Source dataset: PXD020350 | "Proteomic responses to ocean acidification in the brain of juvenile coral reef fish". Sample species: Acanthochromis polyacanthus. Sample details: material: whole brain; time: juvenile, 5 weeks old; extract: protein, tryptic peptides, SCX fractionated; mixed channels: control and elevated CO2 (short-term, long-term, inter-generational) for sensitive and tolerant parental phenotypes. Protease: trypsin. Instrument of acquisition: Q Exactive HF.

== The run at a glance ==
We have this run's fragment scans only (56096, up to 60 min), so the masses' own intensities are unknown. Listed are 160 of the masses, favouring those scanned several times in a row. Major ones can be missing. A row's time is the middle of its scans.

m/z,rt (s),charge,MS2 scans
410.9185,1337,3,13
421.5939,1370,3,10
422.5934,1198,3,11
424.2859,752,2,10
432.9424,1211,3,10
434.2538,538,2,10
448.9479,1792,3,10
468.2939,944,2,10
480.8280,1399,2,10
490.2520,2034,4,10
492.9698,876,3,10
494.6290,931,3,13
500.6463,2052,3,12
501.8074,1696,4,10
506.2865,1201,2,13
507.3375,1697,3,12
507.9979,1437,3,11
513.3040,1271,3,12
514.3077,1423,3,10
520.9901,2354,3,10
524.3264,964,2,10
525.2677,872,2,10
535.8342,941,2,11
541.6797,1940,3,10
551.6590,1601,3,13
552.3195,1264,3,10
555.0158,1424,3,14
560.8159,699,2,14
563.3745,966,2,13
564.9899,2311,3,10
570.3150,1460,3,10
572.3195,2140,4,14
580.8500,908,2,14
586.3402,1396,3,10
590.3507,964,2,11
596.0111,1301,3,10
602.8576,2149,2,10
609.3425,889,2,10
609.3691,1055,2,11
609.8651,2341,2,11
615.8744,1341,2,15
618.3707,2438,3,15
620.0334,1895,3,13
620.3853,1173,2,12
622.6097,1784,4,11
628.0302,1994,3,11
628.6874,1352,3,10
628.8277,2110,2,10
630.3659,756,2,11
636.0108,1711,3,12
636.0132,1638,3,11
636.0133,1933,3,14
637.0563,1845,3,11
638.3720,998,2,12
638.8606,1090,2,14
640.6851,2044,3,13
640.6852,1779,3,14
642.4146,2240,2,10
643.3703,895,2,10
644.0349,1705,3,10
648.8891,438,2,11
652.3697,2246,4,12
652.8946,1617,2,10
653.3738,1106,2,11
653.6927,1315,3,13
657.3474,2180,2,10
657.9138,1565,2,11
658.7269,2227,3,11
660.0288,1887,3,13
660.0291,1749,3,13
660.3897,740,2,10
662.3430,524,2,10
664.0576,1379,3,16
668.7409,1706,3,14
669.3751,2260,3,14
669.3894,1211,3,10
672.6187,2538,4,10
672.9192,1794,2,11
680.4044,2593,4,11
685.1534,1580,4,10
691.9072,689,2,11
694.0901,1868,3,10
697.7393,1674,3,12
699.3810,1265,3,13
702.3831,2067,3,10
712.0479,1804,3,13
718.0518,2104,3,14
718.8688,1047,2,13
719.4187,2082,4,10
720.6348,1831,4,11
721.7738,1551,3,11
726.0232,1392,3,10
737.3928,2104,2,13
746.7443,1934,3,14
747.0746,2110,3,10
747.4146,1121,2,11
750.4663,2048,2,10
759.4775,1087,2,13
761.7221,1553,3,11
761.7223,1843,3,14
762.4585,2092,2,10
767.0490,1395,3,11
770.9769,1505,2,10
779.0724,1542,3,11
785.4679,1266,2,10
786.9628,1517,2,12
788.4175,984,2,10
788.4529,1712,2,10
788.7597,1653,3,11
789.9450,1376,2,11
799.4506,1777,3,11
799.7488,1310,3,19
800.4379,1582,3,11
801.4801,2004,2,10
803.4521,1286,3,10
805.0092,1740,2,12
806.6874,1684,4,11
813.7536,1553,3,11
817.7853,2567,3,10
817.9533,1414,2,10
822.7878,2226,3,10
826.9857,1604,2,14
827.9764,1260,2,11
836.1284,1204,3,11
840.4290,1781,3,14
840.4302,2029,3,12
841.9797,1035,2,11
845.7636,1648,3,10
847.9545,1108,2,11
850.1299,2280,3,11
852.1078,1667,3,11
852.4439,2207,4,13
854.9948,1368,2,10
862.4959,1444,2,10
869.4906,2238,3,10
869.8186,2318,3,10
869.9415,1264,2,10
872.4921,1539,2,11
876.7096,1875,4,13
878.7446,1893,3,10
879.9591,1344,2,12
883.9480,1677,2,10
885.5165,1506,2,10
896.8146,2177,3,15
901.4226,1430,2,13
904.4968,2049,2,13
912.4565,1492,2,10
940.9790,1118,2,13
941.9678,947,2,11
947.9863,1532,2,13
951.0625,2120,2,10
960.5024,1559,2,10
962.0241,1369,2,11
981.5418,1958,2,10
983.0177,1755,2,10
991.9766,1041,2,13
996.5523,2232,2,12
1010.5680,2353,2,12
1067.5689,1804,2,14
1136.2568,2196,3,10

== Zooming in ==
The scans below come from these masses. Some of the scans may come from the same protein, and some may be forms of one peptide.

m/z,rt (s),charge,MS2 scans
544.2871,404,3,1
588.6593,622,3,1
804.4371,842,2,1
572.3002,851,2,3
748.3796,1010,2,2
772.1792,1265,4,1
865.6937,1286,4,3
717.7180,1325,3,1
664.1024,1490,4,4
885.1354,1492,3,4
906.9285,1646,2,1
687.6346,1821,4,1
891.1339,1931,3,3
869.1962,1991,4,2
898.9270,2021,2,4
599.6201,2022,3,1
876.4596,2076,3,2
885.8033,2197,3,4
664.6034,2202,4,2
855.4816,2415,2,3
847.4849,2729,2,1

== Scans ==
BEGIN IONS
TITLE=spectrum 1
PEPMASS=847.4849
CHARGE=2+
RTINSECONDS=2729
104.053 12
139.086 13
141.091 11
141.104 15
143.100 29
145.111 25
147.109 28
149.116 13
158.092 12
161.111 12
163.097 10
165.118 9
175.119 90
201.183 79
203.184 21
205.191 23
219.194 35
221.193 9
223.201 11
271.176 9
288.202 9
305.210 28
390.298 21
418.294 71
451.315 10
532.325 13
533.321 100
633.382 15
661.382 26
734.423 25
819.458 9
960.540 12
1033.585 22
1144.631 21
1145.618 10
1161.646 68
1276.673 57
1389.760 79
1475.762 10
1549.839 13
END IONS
Proposed sequence: (+304.21)-LDQWLTTMLLR (99%)
Protein: N-ethylmaleimide-sensitive factor attachment protein, beta b (A0A3Q1ES28)
Annotation: 104.053 = Imm-M, 158.092 = y1-NH3, 175.119 = y1, 271.176 = y2-NH3, 288.202 = y2, 305.210 = tag ion, 390.298 = a1, 418.294 = b1, 532.325 = y4, 533.321 = b2, 633.382 = y5, 661.382 = b3, 734.423 = y6, 960.540 = b5, 1033.585 = y8, 1144.631 = b7-H2O, 1145.618 = b7-NH3, 1161.646 = y9, 1276.673 = y10

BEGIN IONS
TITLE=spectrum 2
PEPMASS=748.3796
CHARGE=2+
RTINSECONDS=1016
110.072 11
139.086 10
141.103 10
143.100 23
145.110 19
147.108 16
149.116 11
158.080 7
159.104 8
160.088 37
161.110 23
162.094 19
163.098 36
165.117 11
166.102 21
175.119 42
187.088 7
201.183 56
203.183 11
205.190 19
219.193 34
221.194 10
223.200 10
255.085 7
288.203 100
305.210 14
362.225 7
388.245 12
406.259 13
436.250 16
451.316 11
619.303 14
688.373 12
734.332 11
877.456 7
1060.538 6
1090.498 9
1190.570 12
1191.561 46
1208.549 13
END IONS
Proposed sequence: (+304.21)-TIQDDESDLR (99%)
Protein: a variant or close relative of N-ethylmaleimide-sensitive factor attachment protein, beta b (A0A3Q1ES28)
Annotation: 175.119 = y1, 288.203 = y2, 305.210 = tag ion, 406.259 = b1, 619.303 = y5, 734.332 = y6, 877.456 = b5, 1090.498 = y9, 1208.549 = b8

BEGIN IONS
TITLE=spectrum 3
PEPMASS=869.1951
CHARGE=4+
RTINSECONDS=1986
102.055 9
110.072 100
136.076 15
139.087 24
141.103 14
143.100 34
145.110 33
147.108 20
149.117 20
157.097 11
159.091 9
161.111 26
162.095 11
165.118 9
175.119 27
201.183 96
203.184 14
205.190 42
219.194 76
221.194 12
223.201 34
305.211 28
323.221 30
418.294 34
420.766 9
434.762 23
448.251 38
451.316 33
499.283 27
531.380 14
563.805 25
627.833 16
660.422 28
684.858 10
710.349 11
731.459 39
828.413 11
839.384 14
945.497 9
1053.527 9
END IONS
Proposed sequence: (+304.21)-LLEAHEEQNSEAFTEAVK(+304.21)EFDSVSR (99%)
Protein: N-ethylmaleimide-sensitive factor attachment protein, beta b (A0A3Q1ES28)
Annotation: 102.055 = Imm-E, 110.072 = Imm-H, 175.119 = y1, 305.211 = tag ion, 418.294 = b1, 434.762 = b5++, 448.251 = y4, 499.283 = b6++, 531.380 = b2, 563.805 = b7++, 627.833 = b8++, 660.422 = b3, 684.858 = b9++, 710.349 = y6, 731.459 = b4, 828.413 = b12++, 839.384 = y7, 945.497 = y14++, 1053.527 = y16++

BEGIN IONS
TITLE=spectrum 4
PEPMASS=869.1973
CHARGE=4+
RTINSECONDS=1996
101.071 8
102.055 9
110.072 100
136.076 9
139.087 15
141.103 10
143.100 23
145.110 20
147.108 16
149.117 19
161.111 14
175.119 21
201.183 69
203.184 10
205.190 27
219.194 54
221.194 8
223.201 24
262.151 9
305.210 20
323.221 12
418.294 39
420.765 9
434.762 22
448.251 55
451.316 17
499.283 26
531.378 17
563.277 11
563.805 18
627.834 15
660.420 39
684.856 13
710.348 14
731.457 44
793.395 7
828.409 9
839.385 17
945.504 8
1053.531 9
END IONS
Same precursor as scan 3 and at about the same time. The peaks in common include scan 3's b9++, b12++, y1, y4, y6, y7, y14++ and y16++.
Proposed sequence: (+304.21)-LLEAHEEQNSEAFTEAVK(+304.21)EFDSVSR (99%)
Protein: N-ethylmaleimide-sensitive factor attachment protein, beta b (A0A3Q1ES28)
Annotation: 101.071 = Imm-Q, 102.055 = Imm-E, 110.072 = Imm-H, 175.119 = y1, 262.151 = y2, 305.210 = tag ion, 418.294 = b1, 434.762 = b5++, 448.251 = y4, 499.283 = b6++, 531.378 = b2, 563.277 = y5, 563.805 = b7++, 627.834 = b8++, 660.420 = b3, 684.856 = b9++, 710.348 = y6, 731.457 = b4, 828.409 = b12++, 839.385 = y7, 945.504 = y14++, 1053.531 = y16++

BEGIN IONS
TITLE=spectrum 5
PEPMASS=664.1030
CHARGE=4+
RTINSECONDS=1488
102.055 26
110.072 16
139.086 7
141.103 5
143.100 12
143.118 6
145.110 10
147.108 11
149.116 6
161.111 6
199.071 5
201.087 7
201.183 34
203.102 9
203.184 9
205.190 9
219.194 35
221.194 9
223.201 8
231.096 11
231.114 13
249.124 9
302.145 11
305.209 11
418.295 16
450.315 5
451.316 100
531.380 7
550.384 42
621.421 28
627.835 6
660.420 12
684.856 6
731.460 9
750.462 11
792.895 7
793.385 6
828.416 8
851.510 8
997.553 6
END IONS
Relative to scan 3, the neutral mass is about 820.37 Da lighter. Shared peaks include scan 3's b1, b2, b3, b4, b8++, b9++ and b12++.
Proposed sequence: (+304.21)-LLEAHEEQNSEAFTEAVK(+304.21) (99%)
Protein: N-ethylmaleimide-sensitive factor attachment protein, beta b (A0A3Q1ES28)
Annotation: 102.055 = Imm-E, 110.072 = Imm-H, 201.087 = internal-EA, 203.102 = internal-TE-CO, 231.096 = internal-TE, 249.124 = internal-FT, 305.209 = tag ion, 418.295 = b1, 451.316 = y1, 531.380 = b2, 550.384 = y2, 621.421 = y3, 627.835 = b8++, 660.420 = b3, 684.856 = b9++, 731.460 = b4, 750.462 = y4, 792.895 = b11++, 828.416 = b12++, 851.510 = y5, 997.553 = b6

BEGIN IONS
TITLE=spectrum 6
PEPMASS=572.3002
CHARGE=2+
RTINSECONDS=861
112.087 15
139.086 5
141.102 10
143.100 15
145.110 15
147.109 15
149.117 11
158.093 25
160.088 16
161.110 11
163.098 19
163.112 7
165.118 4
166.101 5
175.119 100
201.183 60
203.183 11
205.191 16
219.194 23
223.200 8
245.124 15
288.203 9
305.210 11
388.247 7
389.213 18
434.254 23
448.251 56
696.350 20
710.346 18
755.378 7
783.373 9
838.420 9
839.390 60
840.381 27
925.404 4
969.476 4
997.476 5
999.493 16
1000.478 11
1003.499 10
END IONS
Relative to scan 3, the neutral mass is about 2330.17 Da lighter. Recurring here: that scan's y1, y4 and y6.
Proposed sequence: (+304.21)-EFDSVSR (95%)
Protein: N-ethylmaleimide-sensitive factor attachment protein, beta b (A0A3Q1ES28)
Annotation: 112.087 = Imm-R-NH3, 158.093 = y1-NH3, 175.119 = y1, 245.124 = y2-NH3, 305.210 = tag ion, 434.254 = b1, 448.251 = y4, 696.350 = b3, 710.346 = y6, 969.476 = b6

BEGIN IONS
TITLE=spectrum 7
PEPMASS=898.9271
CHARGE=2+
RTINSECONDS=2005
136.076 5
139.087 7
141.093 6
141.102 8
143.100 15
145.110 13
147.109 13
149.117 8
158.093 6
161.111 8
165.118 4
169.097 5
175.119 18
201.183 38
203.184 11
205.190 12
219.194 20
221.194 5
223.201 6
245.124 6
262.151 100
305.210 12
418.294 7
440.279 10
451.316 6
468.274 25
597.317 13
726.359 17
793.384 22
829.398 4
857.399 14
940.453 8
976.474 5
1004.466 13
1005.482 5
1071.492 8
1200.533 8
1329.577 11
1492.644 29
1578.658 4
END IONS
Proposed sequence: (+304.21)-YEEMFPAFTDSR (99%)
Protein: N-ethylmaleimide-sensitive factor attachment protein, beta b (A0A3Q1ES28)
Annotation: 136.076 = Imm-Y, 141.102 = internal-PA-CO, 158.093 = y1-NH3, 169.097 = internal-PA, 175.119 = y1, 245.124 = y2-NH3, 262.151 = y2, 305.210 = tag ion, 440.279 = a1, 468.274 = b1, 597.317 = b2, 726.359 = b3, 793.384 = y7, 857.399 = b4, 940.453 = y8, 976.474 = a5, 1004.466 = b5, 1071.492 = y9, 1200.533 = y10, 1329.577 = y11

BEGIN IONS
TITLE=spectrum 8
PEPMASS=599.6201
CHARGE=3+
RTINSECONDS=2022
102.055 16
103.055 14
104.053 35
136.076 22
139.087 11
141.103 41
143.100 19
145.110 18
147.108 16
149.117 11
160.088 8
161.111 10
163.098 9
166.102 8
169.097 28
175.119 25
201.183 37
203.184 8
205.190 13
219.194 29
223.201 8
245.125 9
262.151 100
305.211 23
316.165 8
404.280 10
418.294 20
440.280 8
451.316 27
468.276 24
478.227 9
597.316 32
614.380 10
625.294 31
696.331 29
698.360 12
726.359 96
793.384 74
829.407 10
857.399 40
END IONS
Same neutral mass as scan 7, in a different charge state and at about the same time. Recurring here: scan 7's b1, b2, b3, b4, y1, y2 and y7.
Proposed sequence: (+304.21)-YEEMFPAFTDSR (99%)
Protein: N-ethylmaleimide-sensitive factor attachment protein, beta b (A0A3Q1ES28)
Annotation: 102.055 = Imm-E, 104.053 = Imm-M, 136.076 = Imm-Y, 141.103 = internal-PA-CO, 169.097 = internal-PA, 175.119 = y1, 245.125 = y2-NH3, 262.151 = y2, 305.211 = tag ion, 316.165 = internal-FPA, 440.280 = a1, 468.276 = b1, 478.227 = y4, 597.316 = b2, 625.294 = y5, 696.331 = y6, 698.360 = a3, 726.359 = b3, 793.384 = y7, 829.407 = a4, 857.399 = b4

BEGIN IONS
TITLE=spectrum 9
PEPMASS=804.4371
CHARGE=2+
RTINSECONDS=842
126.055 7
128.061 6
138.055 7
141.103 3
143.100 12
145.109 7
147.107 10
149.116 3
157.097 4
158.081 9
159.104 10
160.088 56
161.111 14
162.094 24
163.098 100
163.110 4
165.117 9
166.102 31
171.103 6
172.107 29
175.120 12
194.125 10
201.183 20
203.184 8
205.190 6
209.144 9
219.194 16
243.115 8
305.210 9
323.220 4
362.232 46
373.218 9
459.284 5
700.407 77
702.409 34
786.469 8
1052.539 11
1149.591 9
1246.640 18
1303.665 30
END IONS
Proposed sequence: (+304.21)-GPPPPPTASEPTR (90%)
Protein: Transcription elongation regulator 1 (A0A3Q1ERR2)
Annotation: 175.120 = y1, 305.210 = tag ion, 362.232 = b1, 373.218 = y3, 459.284 = b2, 1052.539 = y10, 1149.591 = y11, 1246.640 = y12

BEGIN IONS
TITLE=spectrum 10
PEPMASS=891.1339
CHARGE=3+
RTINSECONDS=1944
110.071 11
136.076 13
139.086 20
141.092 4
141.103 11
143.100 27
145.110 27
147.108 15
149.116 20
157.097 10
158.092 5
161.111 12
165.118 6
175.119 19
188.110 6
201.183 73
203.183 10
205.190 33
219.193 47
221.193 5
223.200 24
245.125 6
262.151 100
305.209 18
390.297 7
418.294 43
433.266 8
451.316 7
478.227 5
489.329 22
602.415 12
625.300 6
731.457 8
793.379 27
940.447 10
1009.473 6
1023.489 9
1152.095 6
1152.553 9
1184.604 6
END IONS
Against scan 7, this peptide measures about 874.54 Da heavier. Shared peaks include that scan's y1, y2, y7 and y8.
Proposed sequence: (+304.21)-LAIEK(+304.21)YEEM(+15.99)FPAFTDSR (99%)
Protein: N-ethylmaleimide-sensitive factor attachment protein, beta b (A0A3Q1ES28)
Annotation: 136.076 = Imm-Y, 158.092 = y1-NH3, 175.119 = y1, 245.125 = y2-NH3, 262.151 = y2, 305.209 = tag ion, 390.297 = a1, 418.294 = b1, 478.227 = y4, 489.329 = b2, 602.415 = b3, 625.300 = y5, 731.457 = b4, 793.379 = y7, 940.447 = y8, 1023.489 = y9-CH4SO

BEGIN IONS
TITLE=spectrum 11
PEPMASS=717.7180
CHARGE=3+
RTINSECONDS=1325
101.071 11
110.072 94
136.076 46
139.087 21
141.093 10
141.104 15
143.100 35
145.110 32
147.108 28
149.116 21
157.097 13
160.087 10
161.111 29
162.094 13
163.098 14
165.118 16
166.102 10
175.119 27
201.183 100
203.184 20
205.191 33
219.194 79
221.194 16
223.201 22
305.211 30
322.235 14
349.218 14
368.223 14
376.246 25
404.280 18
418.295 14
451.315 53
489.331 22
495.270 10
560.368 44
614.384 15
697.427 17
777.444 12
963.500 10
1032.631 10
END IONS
Proposed sequence: (+304.21)-AIAHYEQAADYYK(+304.21) (99%)
Protein: N-ethylmaleimide-sensitive factor attachment protein, beta b (A0A3Q1ES28)
Annotation: 101.071 = Imm-Q, 110.072 = Imm-H, 136.076 = Imm-Y, 305.211 = tag ion, 349.218 = b4++, 376.246 = b1, 451.315 = y1, 489.331 = b2, 495.270 = b6++, 560.368 = b3, 614.384 = y2, 697.427 = b4, 777.444 = y3, 963.500 = y5

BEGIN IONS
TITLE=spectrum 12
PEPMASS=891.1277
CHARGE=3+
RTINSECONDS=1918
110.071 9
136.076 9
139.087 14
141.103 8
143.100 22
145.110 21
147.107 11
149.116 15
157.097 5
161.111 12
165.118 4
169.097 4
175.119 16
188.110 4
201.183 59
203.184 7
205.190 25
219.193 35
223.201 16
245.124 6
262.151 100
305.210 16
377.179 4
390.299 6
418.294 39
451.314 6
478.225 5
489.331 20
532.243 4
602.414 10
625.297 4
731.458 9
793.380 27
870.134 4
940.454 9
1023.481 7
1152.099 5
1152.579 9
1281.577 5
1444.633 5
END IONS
Same precursor as scan 10 and at about the same time. Recurring here: that scan's b3, b4, y1, y2, y4, y5, y7 and y8.
Proposed sequence: (+304.21)-LAIEK(+304.21)YEEM(+15.99)FPAFTDSR (90%)
Protein: N-ethylmaleimide-sensitive factor attachment protein, beta b (A0A3Q1ES28)
Annotation: 136.076 = Imm-Y, 141.103 = internal-PA-CO, 169.097 = internal-PA, 175.119 = y1, 245.124 = y2-NH3, 262.151 = y2, 305.210 = tag ion, 377.179 = y3, 390.299 = a1, 418.294 = b1, 478.225 = y4, 489.331 = b2, 532.243 = internal-PAFTD, 602.414 = b3, 625.297 = y5, 731.458 = b4, 793.380 = y7, 940.454 = y8, 1023.481 = y9-CH4SO, 1281.577 = y11-CH4SO, 1444.633 = y12-CH4SO

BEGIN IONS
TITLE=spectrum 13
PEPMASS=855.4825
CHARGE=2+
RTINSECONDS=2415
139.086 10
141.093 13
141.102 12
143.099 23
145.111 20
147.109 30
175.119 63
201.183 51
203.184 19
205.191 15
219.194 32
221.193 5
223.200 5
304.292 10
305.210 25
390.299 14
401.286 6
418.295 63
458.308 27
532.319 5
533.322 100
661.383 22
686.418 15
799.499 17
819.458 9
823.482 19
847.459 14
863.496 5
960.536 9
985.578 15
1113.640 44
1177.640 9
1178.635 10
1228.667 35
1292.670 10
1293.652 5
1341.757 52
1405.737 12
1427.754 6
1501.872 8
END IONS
Against scan 1, the neutral mass is about 16.00 Da heavier. Recurring here: that scan's b1, b2, b3, b5 and y1. Moved by the same mass: scan 1's y9 to 1177.640, y10 to 1292.670.
Proposed sequence: (+304.21)-LDQWLTTM(+15.99)LLR (99%)
Protein: N-ethylmaleimide-sensitive factor attachment protein, beta b (A0A3Q1ES28)
Annotation: 175.119 = y1, 305.210 = tag ion, 390.299 = a1, 401.286 = y3, 418.295 = b1, 533.322 = b2, 661.383 = b3, 686.418 = y6-CH4SO, 799.499 = y7-CH4SO, 819.458 = a4, 823.482 = prec-CH4SO++, 847.459 = b4, 863.496 = y7, 960.536 = b5, 985.578 = y8-CH4SO, 1113.640 = y9-CH4SO, 1177.640 = y9, 1178.635 = y9 iso1, 1228.667 = y10-CH4SO, 1292.670 = y10, 1405.737 = b9-NH3

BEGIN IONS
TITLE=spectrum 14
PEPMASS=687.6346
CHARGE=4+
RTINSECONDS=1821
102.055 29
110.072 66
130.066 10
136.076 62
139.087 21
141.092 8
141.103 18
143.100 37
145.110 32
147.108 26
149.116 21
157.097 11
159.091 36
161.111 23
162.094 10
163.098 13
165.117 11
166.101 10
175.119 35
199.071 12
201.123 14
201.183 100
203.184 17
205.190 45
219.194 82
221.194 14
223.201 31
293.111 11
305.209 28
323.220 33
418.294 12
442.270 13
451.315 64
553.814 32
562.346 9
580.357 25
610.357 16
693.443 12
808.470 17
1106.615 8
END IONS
Proposed sequence: (+304.21)-HHITIAEIYESELVDIEK(+304.21) (90%)
Protein: N-ethylmaleimide-sensitive factor attachment protein, beta b (A0A3Q1ES28)
Annotation: 102.055 = Imm-E, 110.072 = Imm-H, 136.076 = Imm-Y, 305.209 = tag ion, 442.270 = b1, 451.315 = y1, 553.814 = b7++, 562.346 = y2-H2O, 580.357 = y2, 610.357 = b8++, 693.443 = y3, 808.470 = y4, 1106.615 = b7

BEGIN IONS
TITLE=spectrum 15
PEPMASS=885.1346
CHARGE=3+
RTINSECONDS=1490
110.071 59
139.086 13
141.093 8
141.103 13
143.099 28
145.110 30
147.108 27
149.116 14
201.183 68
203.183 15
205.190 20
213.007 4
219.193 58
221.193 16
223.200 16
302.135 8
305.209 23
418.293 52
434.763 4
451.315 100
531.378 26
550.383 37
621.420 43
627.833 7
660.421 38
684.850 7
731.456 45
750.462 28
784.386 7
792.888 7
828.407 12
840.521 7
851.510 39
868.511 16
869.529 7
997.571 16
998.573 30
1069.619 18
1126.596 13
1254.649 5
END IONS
The same neutral mass as scan 5, at another charge and at about the same time. The peaks in common include that scan's b9++, b11++, b12++, y1, y2, y3, y4 and y5.
Proposed sequence: (+304.21)-LLEAHEEQNSEAFTEAVK(+304.21) (99%)
Protein: N-ethylmaleimide-sensitive factor attachment protein, beta b (A0A3Q1ES28)
Annotation: 110.071 = Imm-H, 302.135 = internal-TEA, 305.209 = tag ion, 418.293 = b1, 434.763 = b5++, 451.315 = y1, 531.378 = b2, 550.383 = y2, 621.420 = y3, 627.833 = b8++, 660.421 = b3, 684.850 = b9++, 731.456 = b4, 750.462 = y4, 792.888 = b11++, 828.407 = b12++, 840.521 = a5, 851.510 = y5, 868.511 = b5, 998.573 = y6, 1069.619 = y7, 1126.596 = b7, 1254.649 = b8

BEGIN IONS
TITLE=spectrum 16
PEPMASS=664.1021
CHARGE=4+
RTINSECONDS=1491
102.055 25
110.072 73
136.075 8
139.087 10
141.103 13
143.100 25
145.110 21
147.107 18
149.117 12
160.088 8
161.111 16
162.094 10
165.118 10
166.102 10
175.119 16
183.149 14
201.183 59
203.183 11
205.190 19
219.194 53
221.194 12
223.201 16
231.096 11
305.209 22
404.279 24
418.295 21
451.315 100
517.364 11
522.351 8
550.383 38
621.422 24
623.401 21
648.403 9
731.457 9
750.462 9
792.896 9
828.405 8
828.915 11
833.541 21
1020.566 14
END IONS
Same neutral mass as scan 15, at another charge and at about the same time. Shared peaks include scan 15's b1, b4, b11++, b12++, y1, y2, y3 and y4.
Proposed sequence: (+304.21)-LLEAHEEQNSEAFTEAVK(+304.21) (99%)
Protein: N-ethylmaleimide-sensitive factor attachment protein, beta b (A0A3Q1ES28)
Annotation: 102.055 = Imm-E, 110.072 = Imm-H, 305.209 = tag ion, 418.295 = b1, 451.315 = y1, 550.383 = y2, 621.422 = y3, 731.457 = b4, 750.462 = y4, 792.896 = b11++, 828.405 = b12++, 828.915 = y12++
Probable second peptide in the scan: (+304.21)-VIMVTGDHPITAK(+304.21), charge 3, m/z 664.06; its peaks: 517.364 = b2, 522.351 = y2, 623.401 = y3, 648.403 = b3, 833.541 = y5, 1020.566 = b7

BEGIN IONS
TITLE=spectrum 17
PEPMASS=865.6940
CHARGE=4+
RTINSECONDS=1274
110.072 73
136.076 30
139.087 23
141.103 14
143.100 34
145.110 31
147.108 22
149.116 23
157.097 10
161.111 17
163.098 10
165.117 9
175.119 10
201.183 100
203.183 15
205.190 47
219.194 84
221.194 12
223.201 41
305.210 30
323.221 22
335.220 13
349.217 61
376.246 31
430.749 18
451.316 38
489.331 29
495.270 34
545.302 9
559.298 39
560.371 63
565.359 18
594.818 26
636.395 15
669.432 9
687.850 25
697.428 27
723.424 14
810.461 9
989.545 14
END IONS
Proposed sequence: (+304.21)-AIAHYEQAADYYK(+304.21)GEESNSSANK(+304.21) at M+1 (90%); (+304.21)-AIAHYEQAADYYK(+304.21)GEESN(+0.98)SSANK(+304.21) (10%)
A deamidated peptide is hard to tell from a heavier isotope of the unmodified one.
Protein: N-ethylmaleimide-sensitive factor attachment protein, beta b (A0A3Q1ES28)
Annotation for the leading candidate: 110.072 = Imm-H, 136.076 = Imm-Y, 305.210 = tag ion, 349.217 = b4++, 376.246 = b1, 430.749 = b5++, 451.316 = y1, 489.331 = b2, 495.270 = b6++, 559.298 = b7++, 560.371 = b3, 565.359 = y2, 594.818 = b8++, 636.395 = y3, 669.432 = a4, 687.850 = b10++, 697.428 = b4, 723.424 = y4, 810.461 = y5

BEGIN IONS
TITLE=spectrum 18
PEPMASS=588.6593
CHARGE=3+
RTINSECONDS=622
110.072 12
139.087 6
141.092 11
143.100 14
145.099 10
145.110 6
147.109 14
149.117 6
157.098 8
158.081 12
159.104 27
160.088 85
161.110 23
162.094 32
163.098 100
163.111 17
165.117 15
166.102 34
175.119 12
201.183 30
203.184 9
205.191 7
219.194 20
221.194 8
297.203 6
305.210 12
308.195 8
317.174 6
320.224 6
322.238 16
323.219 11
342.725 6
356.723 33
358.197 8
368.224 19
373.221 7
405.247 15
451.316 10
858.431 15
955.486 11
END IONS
Proposed sequence: (+304.21)-RGPPPPPTASEPTR (90%)
Protein: Transcription elongation regulator 1 (A0A3Q1ERR2)
Annotation: 175.119 = y1, 305.210 = tag ion, 308.195 = b3++, 356.723 = b4++, 373.221 = y3, 405.247 = b5++, 858.431 = y8, 955.486 = y9

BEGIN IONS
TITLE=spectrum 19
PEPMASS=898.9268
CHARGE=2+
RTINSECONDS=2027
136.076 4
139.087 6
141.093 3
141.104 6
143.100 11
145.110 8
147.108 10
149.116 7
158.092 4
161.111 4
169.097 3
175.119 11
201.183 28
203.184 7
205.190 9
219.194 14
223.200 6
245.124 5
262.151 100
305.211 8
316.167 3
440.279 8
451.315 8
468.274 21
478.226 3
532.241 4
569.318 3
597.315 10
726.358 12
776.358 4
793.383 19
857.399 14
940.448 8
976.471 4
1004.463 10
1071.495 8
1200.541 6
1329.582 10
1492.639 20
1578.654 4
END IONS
Same neutral mass as scan 8, in a different charge state and at about the same time. Recurring here: that scan's b1, b2, b3, b4, y1, y2, y4 and y7.
Proposed sequence: (+304.21)-YEEMFPAFTDSR (99%)
Protein: N-ethylmaleimide-sensitive factor attachment protein, beta b (A0A3Q1ES28)
Annotation: 136.076 = Imm-Y, 141.104 = internal-PA-CO, 158.092 = y1-NH3, 169.097 = internal-PA, 175.119 = y1, 245.124 = y2-NH3, 262.151 = y2, 305.211 = tag ion, 316.167 = internal-FPA, 440.279 = a1, 468.274 = b1, 478.226 = y4, 532.241 = internal-PAFTD, 569.318 = a2, 597.315 = b2, 726.358 = b3, 776.358 = y7-NH3, 793.383 = y7, 857.399 = b4, 940.448 = y8, 976.471 = a5, 1004.463 = b5, 1071.495 = y9, 1200.541 = y10, 1329.582 = y11

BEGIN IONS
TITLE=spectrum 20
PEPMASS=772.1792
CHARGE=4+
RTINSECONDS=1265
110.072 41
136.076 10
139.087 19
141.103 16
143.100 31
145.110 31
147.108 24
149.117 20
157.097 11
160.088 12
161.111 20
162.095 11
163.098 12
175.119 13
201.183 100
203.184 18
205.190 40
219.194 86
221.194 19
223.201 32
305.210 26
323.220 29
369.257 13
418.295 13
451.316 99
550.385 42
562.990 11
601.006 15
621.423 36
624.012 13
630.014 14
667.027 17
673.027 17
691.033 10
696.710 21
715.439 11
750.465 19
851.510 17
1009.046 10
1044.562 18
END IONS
Relative to scan 5, this peptide measures about 432.30 Da heavier. The peaks in common include scan 5's y1, y2, y3, y4 and y5. Moved by the same mass, divided by the ion's charge: scan 5's b11++ to 1009.046 (b12++ here), b12++ to 1044.562 (b13++ here).
Proposed sequence: (+304.21)-K(+304.21)LLEAHEEQNSEAFTEAVK(+304.21) (99%)
Protein: N-ethylmaleimide-sensitive factor attachment protein, beta b (A0A3Q1ES28)
Annotation: 110.072 = Imm-H, 305.210 = tag ion, 369.257 = b1++, 451.316 = y1, 550.385 = y2, 562.990 = b9+++, 601.006 = b10+++, 621.423 = y3, 630.014 = b11+++, 673.027 = b12+++, 696.710 = b13+++, 715.439 = b7++, 750.465 = y4, 851.510 = y5, 1009.046 = b12++, 1044.562 = b13++

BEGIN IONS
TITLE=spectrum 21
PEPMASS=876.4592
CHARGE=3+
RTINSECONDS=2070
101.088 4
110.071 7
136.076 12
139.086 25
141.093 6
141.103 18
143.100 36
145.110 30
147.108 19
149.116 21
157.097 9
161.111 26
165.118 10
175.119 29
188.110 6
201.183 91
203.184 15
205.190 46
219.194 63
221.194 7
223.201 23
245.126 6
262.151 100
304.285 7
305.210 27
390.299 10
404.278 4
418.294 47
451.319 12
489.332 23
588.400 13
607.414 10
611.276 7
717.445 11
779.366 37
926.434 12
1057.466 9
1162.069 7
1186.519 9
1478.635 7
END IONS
Proposed sequence: (+304.21)-IAVEK(+304.21)YEEMFPAFSDSR (99%)
Protein: a variant or close relative of N-ethylmaleimide-sensitive factor attachment protein, beta b (A0A3Q1ES28)
Annotation: 136.076 = Imm-Y, 175.119 = y1, 245.126 = y2-NH3, 262.151 = y2, 305.210 = tag ion, 390.299 = a1, 418.294 = b1, 489.332 = b2, 588.400 = b3, 611.276 = y5, 717.445 = b4, 779.366 = y7, 926.434 = y8, 1057.466 = y9, 1186.519 = y10, 1478.635 = y12

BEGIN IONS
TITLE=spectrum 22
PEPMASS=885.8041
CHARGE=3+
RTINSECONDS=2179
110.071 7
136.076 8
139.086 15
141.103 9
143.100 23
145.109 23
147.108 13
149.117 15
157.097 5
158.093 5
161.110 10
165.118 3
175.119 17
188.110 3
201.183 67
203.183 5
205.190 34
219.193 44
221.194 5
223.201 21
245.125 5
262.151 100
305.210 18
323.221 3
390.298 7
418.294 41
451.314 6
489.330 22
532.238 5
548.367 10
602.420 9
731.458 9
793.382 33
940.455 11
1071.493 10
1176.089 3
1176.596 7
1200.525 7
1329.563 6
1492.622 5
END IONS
Against scan 12, this peptide measures about 15.97 Da lighter. The peaks in common include scan 12's b1, b2, b3, b4, y1, y2, y7 and y8.
Proposed sequence: (+304.21)-LAIEK(+304.21)YEEMFPAFTDSR (99%)
Protein: N-ethylmaleimide-sensitive factor attachment protein, beta b (A0A3Q1ES28)
Annotation: 136.076 = Imm-Y, 158.093 = y1-NH3, 175.119 = y1, 245.125 = y2-NH3, 262.151 = y2, 305.210 = tag ion, 390.298 = a1, 418.294 = b1, 489.330 = b2, 532.238 = internal-PAFTD, 602.420 = b3, 731.458 = b4, 793.382 = y7, 940.455 = y8, 1071.493 = y9, 1200.525 = y10, 1329.563 = y11, 1492.622 = y12

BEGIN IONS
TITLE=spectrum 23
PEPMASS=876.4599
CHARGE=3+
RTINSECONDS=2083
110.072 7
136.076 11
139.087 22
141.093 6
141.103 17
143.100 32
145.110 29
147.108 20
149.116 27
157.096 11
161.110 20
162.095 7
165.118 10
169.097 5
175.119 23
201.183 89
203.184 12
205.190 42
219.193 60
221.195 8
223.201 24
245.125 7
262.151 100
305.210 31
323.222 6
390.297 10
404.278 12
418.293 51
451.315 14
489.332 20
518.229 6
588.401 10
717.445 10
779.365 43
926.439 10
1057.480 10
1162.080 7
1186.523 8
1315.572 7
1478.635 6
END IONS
The same precursor as scan 21 and at about the same time. Recurring here: that scan's b4, y1, y2, y7, y8, y9, y10 and y12.
Proposed sequence: (+304.21)-IAVEK(+304.21)YEEMFPAFSDSR (99%)
Protein: a variant or close relative of N-ethylmaleimide-sensitive factor attachment protein, beta b (A0A3Q1ES28)
Annotation: 136.076 = Imm-Y, 175.119 = y1, 245.125 = y2-NH3, 262.151 = y2, 390.297 = a1, 418.293 = b1, 489.332 = b2, 588.401 = b3, 717.445 = b4, 779.365 = y7, 926.439 = y8, 1057.480 = y9, 1186.523 = y10, 1315.572 = y11, 1478.635 = y12

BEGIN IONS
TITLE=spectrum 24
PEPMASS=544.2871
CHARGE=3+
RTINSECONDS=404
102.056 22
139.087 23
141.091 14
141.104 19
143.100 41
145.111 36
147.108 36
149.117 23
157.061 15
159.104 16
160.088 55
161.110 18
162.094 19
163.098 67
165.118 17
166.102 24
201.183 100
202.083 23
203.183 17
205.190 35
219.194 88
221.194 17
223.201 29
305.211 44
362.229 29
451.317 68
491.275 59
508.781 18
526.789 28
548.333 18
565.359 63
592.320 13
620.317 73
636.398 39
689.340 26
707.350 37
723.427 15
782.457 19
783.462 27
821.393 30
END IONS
Proposed sequence: (+304.21)-GEESNSSANK(+304.21) (99%)
Protein: N-ethylmaleimide-sensitive factor attachment protein, beta b (A0A3Q1ES28)
Annotation: 102.056 = Imm-E, 305.211 = tag ion, 362.229 = b1, 451.317 = y1, 491.275 = b2, 548.333 = y2-NH3, 565.359 = y2, 592.320 = a3, 620.317 = b3, 636.398 = y3, 689.340 = b4-H2O, 707.350 = b4, 723.427 = y4, 821.393 = b5

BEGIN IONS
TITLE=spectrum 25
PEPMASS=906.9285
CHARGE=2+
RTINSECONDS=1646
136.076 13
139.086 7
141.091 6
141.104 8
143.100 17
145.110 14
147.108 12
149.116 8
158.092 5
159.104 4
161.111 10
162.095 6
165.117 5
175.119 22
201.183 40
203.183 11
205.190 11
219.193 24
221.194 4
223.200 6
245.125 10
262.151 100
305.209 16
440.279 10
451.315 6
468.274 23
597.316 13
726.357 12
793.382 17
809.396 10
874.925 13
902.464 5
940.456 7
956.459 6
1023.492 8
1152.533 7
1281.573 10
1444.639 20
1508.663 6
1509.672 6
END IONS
Relative to scan 7, this peptide measures about 16.00 Da heavier. The peaks in common include scan 7's b1, b2, b3, y1, y2, y7 and y8.
Proposed sequence: (+304.21)-YEEM(+15.99)FPAFTDSR (90%)
Protein: N-ethylmaleimide-sensitive factor attachment protein, beta b (A0A3Q1ES28)
Annotation: 136.076 = Imm-Y, 158.092 = y1-NH3, 175.119 = y1, 245.125 = y2-NH3, 262.151 = y2, 440.279 = a1, 468.274 = b1, 597.316 = b2, 726.357 = b3, 793.382 = y7, 809.396 = b4-CH4SO, 874.925 = prec-CH4SO++, 940.456 = y8, 956.459 = b5-CH4SO, 1023.492 = y9-CH4SO, 1152.533 = y10-CH4SO, 1281.573 = y11-CH4SO

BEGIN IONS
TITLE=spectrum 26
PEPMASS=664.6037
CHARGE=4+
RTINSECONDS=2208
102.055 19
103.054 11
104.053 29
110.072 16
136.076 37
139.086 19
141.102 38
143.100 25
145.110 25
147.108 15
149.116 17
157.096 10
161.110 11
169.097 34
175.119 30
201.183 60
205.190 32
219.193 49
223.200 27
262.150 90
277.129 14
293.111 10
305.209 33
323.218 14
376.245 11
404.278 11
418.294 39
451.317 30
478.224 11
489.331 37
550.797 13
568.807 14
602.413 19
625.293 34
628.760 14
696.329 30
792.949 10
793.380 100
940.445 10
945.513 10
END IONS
Same neutral mass as scan 22, at another charge and at about the same time. Shared peaks include scan 22's b1, b2, b3, y1, y2, y7 and y8.
Proposed sequence: (+304.21)-LAIEK(+304.21)YEEMFPAFTDSR (99%)
Protein: N-ethylmaleimide-sensitive factor attachment protein, beta b (A0A3Q1ES28)
Annotation: 102.055 = Imm-E, 104.053 = Imm-M, 136.076 = Imm-Y, 141.102 = internal-PA-CO, 169.097 = internal-PA, 175.119 = y1, 262.150 = y2, 293.111 = internal-YE, 305.209 = tag ion, 418.294 = b1, 478.224 = y4, 489.331 = b2, 602.413 = b3, 625.293 = y5, 696.329 = y6, 792.949 = b8++, 793.380 = y7, 940.445 = y8

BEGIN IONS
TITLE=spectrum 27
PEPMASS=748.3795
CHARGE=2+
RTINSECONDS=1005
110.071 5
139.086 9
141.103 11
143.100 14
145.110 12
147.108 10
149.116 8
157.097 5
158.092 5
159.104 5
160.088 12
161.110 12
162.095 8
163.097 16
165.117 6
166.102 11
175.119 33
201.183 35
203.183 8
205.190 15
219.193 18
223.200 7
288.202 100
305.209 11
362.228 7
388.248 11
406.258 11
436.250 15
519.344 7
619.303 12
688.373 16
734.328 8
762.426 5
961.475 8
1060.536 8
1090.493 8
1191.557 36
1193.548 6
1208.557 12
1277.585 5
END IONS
Same precursor as scan 2 and at about the same time. The peaks in common include scan 2's b1, b8, y1, y2, y5, y6 and y9.
Proposed sequence: (+304.21)-TIQDDESDLR (99%)
Protein: a variant or close relative of N-ethylmaleimide-sensitive factor attachment protein, beta b (A0A3Q1ES28)
Annotation: 158.092 = y1-NH3, 175.119 = y1, 288.202 = y2, 406.258 = b1, 519.344 = b2, 619.303 = y5, 734.328 = y6, 762.426 = b4, 1090.493 = y9, 1208.557 = b8

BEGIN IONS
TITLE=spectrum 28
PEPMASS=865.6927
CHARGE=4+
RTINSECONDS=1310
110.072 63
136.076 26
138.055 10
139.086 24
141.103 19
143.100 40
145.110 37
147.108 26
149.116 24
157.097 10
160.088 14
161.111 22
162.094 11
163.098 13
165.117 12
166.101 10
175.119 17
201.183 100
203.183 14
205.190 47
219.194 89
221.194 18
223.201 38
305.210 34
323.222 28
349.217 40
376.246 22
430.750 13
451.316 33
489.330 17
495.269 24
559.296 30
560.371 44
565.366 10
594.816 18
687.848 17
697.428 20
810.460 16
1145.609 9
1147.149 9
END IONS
Proposed sequence: (+304.21)-AIAHYEQAADYYK(+304.21)GEESNSSANK(+304.21) at M+1 (55%); (+304.21)-AIAHYEQAADYYK(+304.21)GEESN(+0.98)SSANK(+304.21) (30%)
A deamidated peptide is hard to tell from a heavier isotope of the unmodified one.
Protein: N-ethylmaleimide-sensitive factor attachment protein, beta b (A0A3Q1ES28)
Annotation for the leading candidate: 110.072 = Imm-H, 136.076 = Imm-Y, 305.210 = tag ion, 349.217 = b4++, 376.246 = b1, 430.750 = b5++, 451.316 = y1, 489.330 = b2, 495.269 = b6++, 559.296 = b7++, 560.371 = b3, 594.816 = b8++, 687.848 = b10++, 697.428 = b4, 810.460 = y5

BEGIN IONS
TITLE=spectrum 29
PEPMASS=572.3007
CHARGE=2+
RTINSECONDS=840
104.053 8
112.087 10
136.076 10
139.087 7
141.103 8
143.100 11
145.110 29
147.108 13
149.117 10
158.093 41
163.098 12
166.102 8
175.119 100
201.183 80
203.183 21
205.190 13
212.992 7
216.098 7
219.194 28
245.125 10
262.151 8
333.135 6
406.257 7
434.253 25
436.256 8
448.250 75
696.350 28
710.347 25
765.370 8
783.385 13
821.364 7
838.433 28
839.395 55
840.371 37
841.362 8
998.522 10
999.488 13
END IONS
Same precursor as scan 6 and at about the same time. The peaks in common include that scan's b1, b3, y1, y4 and y6.
Proposed sequence: (+304.21)-EFDSVSR (99%)
Protein: N-ethylmaleimide-sensitive factor attachment protein, beta b (A0A3Q1ES28)
Annotation: 112.087 = Imm-R-NH3, 158.093 = y1-NH3, 175.119 = y1, 245.125 = y2-NH3, 262.151 = y2, 406.257 = a1, 434.253 = b1, 448.250 = y4, 696.350 = b3, 710.347 = y6, 765.370 = b4-H2O, 783.385 = b4

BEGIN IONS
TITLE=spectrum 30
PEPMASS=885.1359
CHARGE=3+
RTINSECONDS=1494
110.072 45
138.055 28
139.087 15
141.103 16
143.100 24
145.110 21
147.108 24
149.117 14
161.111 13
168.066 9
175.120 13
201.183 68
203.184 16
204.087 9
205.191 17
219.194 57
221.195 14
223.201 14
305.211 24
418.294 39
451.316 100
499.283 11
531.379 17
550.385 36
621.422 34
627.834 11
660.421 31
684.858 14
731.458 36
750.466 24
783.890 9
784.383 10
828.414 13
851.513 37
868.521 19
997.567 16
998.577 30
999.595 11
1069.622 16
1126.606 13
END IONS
Same neutral mass as scan 5, at another charge and at about the same time. Shared peaks include scan 5's b8++, b9++, b12++, y1, y2, y3, y4 and y5.
Proposed sequence: (+304.21)-LLEAHEEQNSEAFTEAVK(+304.21) (99%)
Protein: N-ethylmaleimide-sensitive factor attachment protein, beta b (A0A3Q1ES28)
Annotation: 110.072 = Imm-H, 305.211 = tag ion, 418.294 = b1, 451.316 = y1, 499.283 = b6++, 531.379 = b2, 550.385 = y2, 621.422 = y3, 627.834 = b8++, 660.421 = b3, 684.858 = b9++, 731.458 = b4, 750.466 = y4, 783.890 = b11-H2O++, 784.383 = b11-NH3++, 828.414 = b12++, 851.513 = y5, 868.521 = b5, 997.567 = b6, 998.577 = y6, 1069.622 = y7, 1126.606 = b7

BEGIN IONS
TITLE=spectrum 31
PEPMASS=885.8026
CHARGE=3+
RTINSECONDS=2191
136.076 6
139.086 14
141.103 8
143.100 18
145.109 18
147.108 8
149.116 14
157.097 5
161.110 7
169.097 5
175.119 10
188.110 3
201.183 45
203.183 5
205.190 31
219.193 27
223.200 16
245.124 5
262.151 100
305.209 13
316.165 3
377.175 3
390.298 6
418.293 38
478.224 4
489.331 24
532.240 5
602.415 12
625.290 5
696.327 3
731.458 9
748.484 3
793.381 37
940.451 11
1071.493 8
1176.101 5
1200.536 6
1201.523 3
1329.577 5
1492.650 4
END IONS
The same neutral mass as scan 26, in a different charge state and at about the same time. Recurring here: scan 26's b3, y1, y2, y4, y5, y6, y7 and y8.
Proposed sequence: (+304.21)-LAIEK(+304.21)YEEMFPAFTDSR (99%)
Protein: N-ethylmaleimide-sensitive factor attachment protein, beta b (A0A3Q1ES28)
Annotation: 136.076 = Imm-Y, 141.103 = internal-PA-CO, 169.097 = internal-PA, 175.119 = y1, 245.124 = y2-NH3, 262.151 = y2, 305.209 = tag ion, 316.165 = internal-FPA, 377.175 = y3, 390.298 = a1, 418.293 = b1, 478.224 = y4, 489.331 = b2, 532.240 = internal-PAFTD, 602.415 = b3, 625.290 = y5, 696.327 = y6, 731.458 = b4, 793.381 = y7, 940.451 = y8, 1071.493 = y9, 1200.536 = y10, 1329.577 = y11, 1492.650 = y12

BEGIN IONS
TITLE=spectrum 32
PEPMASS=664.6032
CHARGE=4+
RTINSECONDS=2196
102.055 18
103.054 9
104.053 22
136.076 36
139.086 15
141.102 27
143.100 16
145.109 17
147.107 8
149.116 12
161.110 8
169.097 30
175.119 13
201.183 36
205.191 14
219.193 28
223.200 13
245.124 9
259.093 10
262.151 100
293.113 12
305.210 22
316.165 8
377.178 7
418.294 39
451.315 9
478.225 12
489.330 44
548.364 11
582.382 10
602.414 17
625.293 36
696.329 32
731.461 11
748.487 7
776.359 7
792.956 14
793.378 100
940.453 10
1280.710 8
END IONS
The same precursor as scan 26 and at about the same time. Shared peaks include that scan's b8++, y1, y2, y4, y5, y6, y7 and y8.
Proposed sequence: (+304.21)-LAIEK(+304.21)YEEMFPAFTDSR (99%)
Protein: N-ethylmaleimide-sensitive factor attachment protein, beta b (A0A3Q1ES28)
Annotation: 102.055 = Imm-E, 104.053 = Imm-M, 136.076 = Imm-Y, 141.102 = internal-PA-CO, 169.097 = internal-PA, 175.119 = y1, 245.124 = y2-NH3, 259.093 = internal-EE, 262.151 = y2, 293.113 = internal-YE, 305.210 = tag ion, 316.165 = internal-FPA, 377.178 = y3, 418.294 = b1, 478.225 = y4, 489.330 = b2, 582.382 = b5++, 602.414 = b3, 625.293 = y5, 696.329 = y6, 731.461 = b4, 776.359 = y7-NH3, 792.956 = b8++, 793.378 = y7, 940.453 = y8

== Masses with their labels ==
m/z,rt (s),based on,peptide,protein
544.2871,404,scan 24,(+304.21)-GEESNSSANK(+304.21),"N-ethylmaleimide-sensitive factor attachment protein, beta b (A0A3Q1ES28)"
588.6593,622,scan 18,(+304.21)-RGPPPPPTASEPTR,Transcription elongation regulator 1 (A0A3Q1ERR2)
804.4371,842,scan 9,(+304.21)-GPPPPPTASEPTR,Transcription elongation regulator 1 (A0A3Q1ERR2)
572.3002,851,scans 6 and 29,(+304.21)-EFDSVSR,"N-ethylmaleimide-sensitive factor attachment protein, beta b (A0A3Q1ES28)"
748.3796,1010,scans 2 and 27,(+304.21)-TIQDDESDLR,"a variant or close relative of N-ethylmaleimide-sensitive factor attachment protein, beta b (A0A3Q1ES28)"
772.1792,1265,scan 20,(+304.21)-K(+304.21)LLEAHEEQNSEAFTEAVK(+304.21),"N-ethylmaleimide-sensitive factor attachment protein, beta b (A0A3Q1ES28)"
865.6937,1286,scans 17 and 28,(+304.21)-AIAHYEQAADYYK(+304.21)GEESNSSANK(+304.21) at M+1,"N-ethylmaleimide-sensitive factor attachment protein, beta b (A0A3Q1ES28)"
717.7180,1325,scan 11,(+304.21)-AIAHYEQAADYYK(+304.21),"N-ethylmaleimide-sensitive factor attachment protein, beta b (A0A3Q1ES28)"
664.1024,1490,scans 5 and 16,(+304.21)-LLEAHEEQNSEAFTEAVK(+304.21),"N-ethylmaleimide-sensitive factor attachment protein, beta b (A0A3Q1ES28)"
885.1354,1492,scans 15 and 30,(+304.21)-LLEAHEEQNSEAFTEAVK(+304.21),"N-ethylmaleimide-sensitive factor attachment protein, beta b (A0A3Q1ES28)"
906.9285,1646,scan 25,(+304.21)-YEEM(+15.99)FPAFTDSR,"N-ethylmaleimide-sensitive factor attachment protein, beta b (A0A3Q1ES28)"
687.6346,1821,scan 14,(+304.21)-HHITIAEIYESELVDIEK(+304.21),"N-ethylmaleimide-sensitive factor attachment protein, beta b (A0A3Q1ES28)"
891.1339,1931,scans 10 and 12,(+304.21)-LAIEK(+304.21)YEEM(+15.99)FPAFTDSR,"N-ethylmaleimide-sensitive factor attachment protein, beta b (A0A3Q1ES28)"
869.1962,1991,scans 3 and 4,(+304.21)-LLEAHEEQNSEAFTEAVK(+304.21)EFDSVSR,"N-ethylmaleimide-sensitive factor attachment protein, beta b (A0A3Q1ES28)"
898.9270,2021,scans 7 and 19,(+304.21)-YEEMFPAFTDSR,"N-ethylmaleimide-sensitive factor attachment protein, beta b (A0A3Q1ES28)"
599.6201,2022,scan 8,(+304.21)-YEEMFPAFTDSR,"N-ethylmaleimide-sensitive factor attachment protein, beta b (A0A3Q1ES28)"
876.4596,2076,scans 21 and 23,(+304.21)-IAVEK(+304.21)YEEMFPAFSDSR,"a variant or close relative of N-ethylmaleimide-sensitive factor attachment protein, beta b (A0A3Q1ES28)"
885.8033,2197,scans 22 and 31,(+304.21)-LAIEK(+304.21)YEEMFPAFTDSR,"N-ethylmaleimide-sensitive factor attachment protein, beta b (A0A3Q1ES28)"
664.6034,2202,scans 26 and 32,(+304.21)-LAIEK(+304.21)YEEMFPAFTDSR,"N-ethylmaleimide-sensitive factor attachment protein, beta b (A0A3Q1ES28)"
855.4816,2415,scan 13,(+304.21)-LDQWLTTM(+15.99)LLR,"N-ethylmaleimide-sensitive factor attachment protein, beta b (A0A3Q1ES28)"
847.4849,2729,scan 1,(+304.21)-LDQWLTTMLLR,"N-ethylmaleimide-sensitive factor attachment protein, beta b (A0A3Q1ES28)"

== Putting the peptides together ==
- Scans 1, 2, 3, 4, 5, 6, 7, 8, 10, 11, 12, 13, 14, 15, 16, 17, 19, 20, 21, 22, 23, 24, 25, 26, 27, 28, 29, 30, 31 and 32: 13 peptides of N-ethylmaleimide-sensitive factor attachment protein, beta b (A0A3Q1ES28) or of its close relatives.
- Scans 9 and 18: 2 peptides of Transcription elongation regulator 1 (A0A3Q1ERR2). These scans cover residues 1012-1025 of its 1029 residues.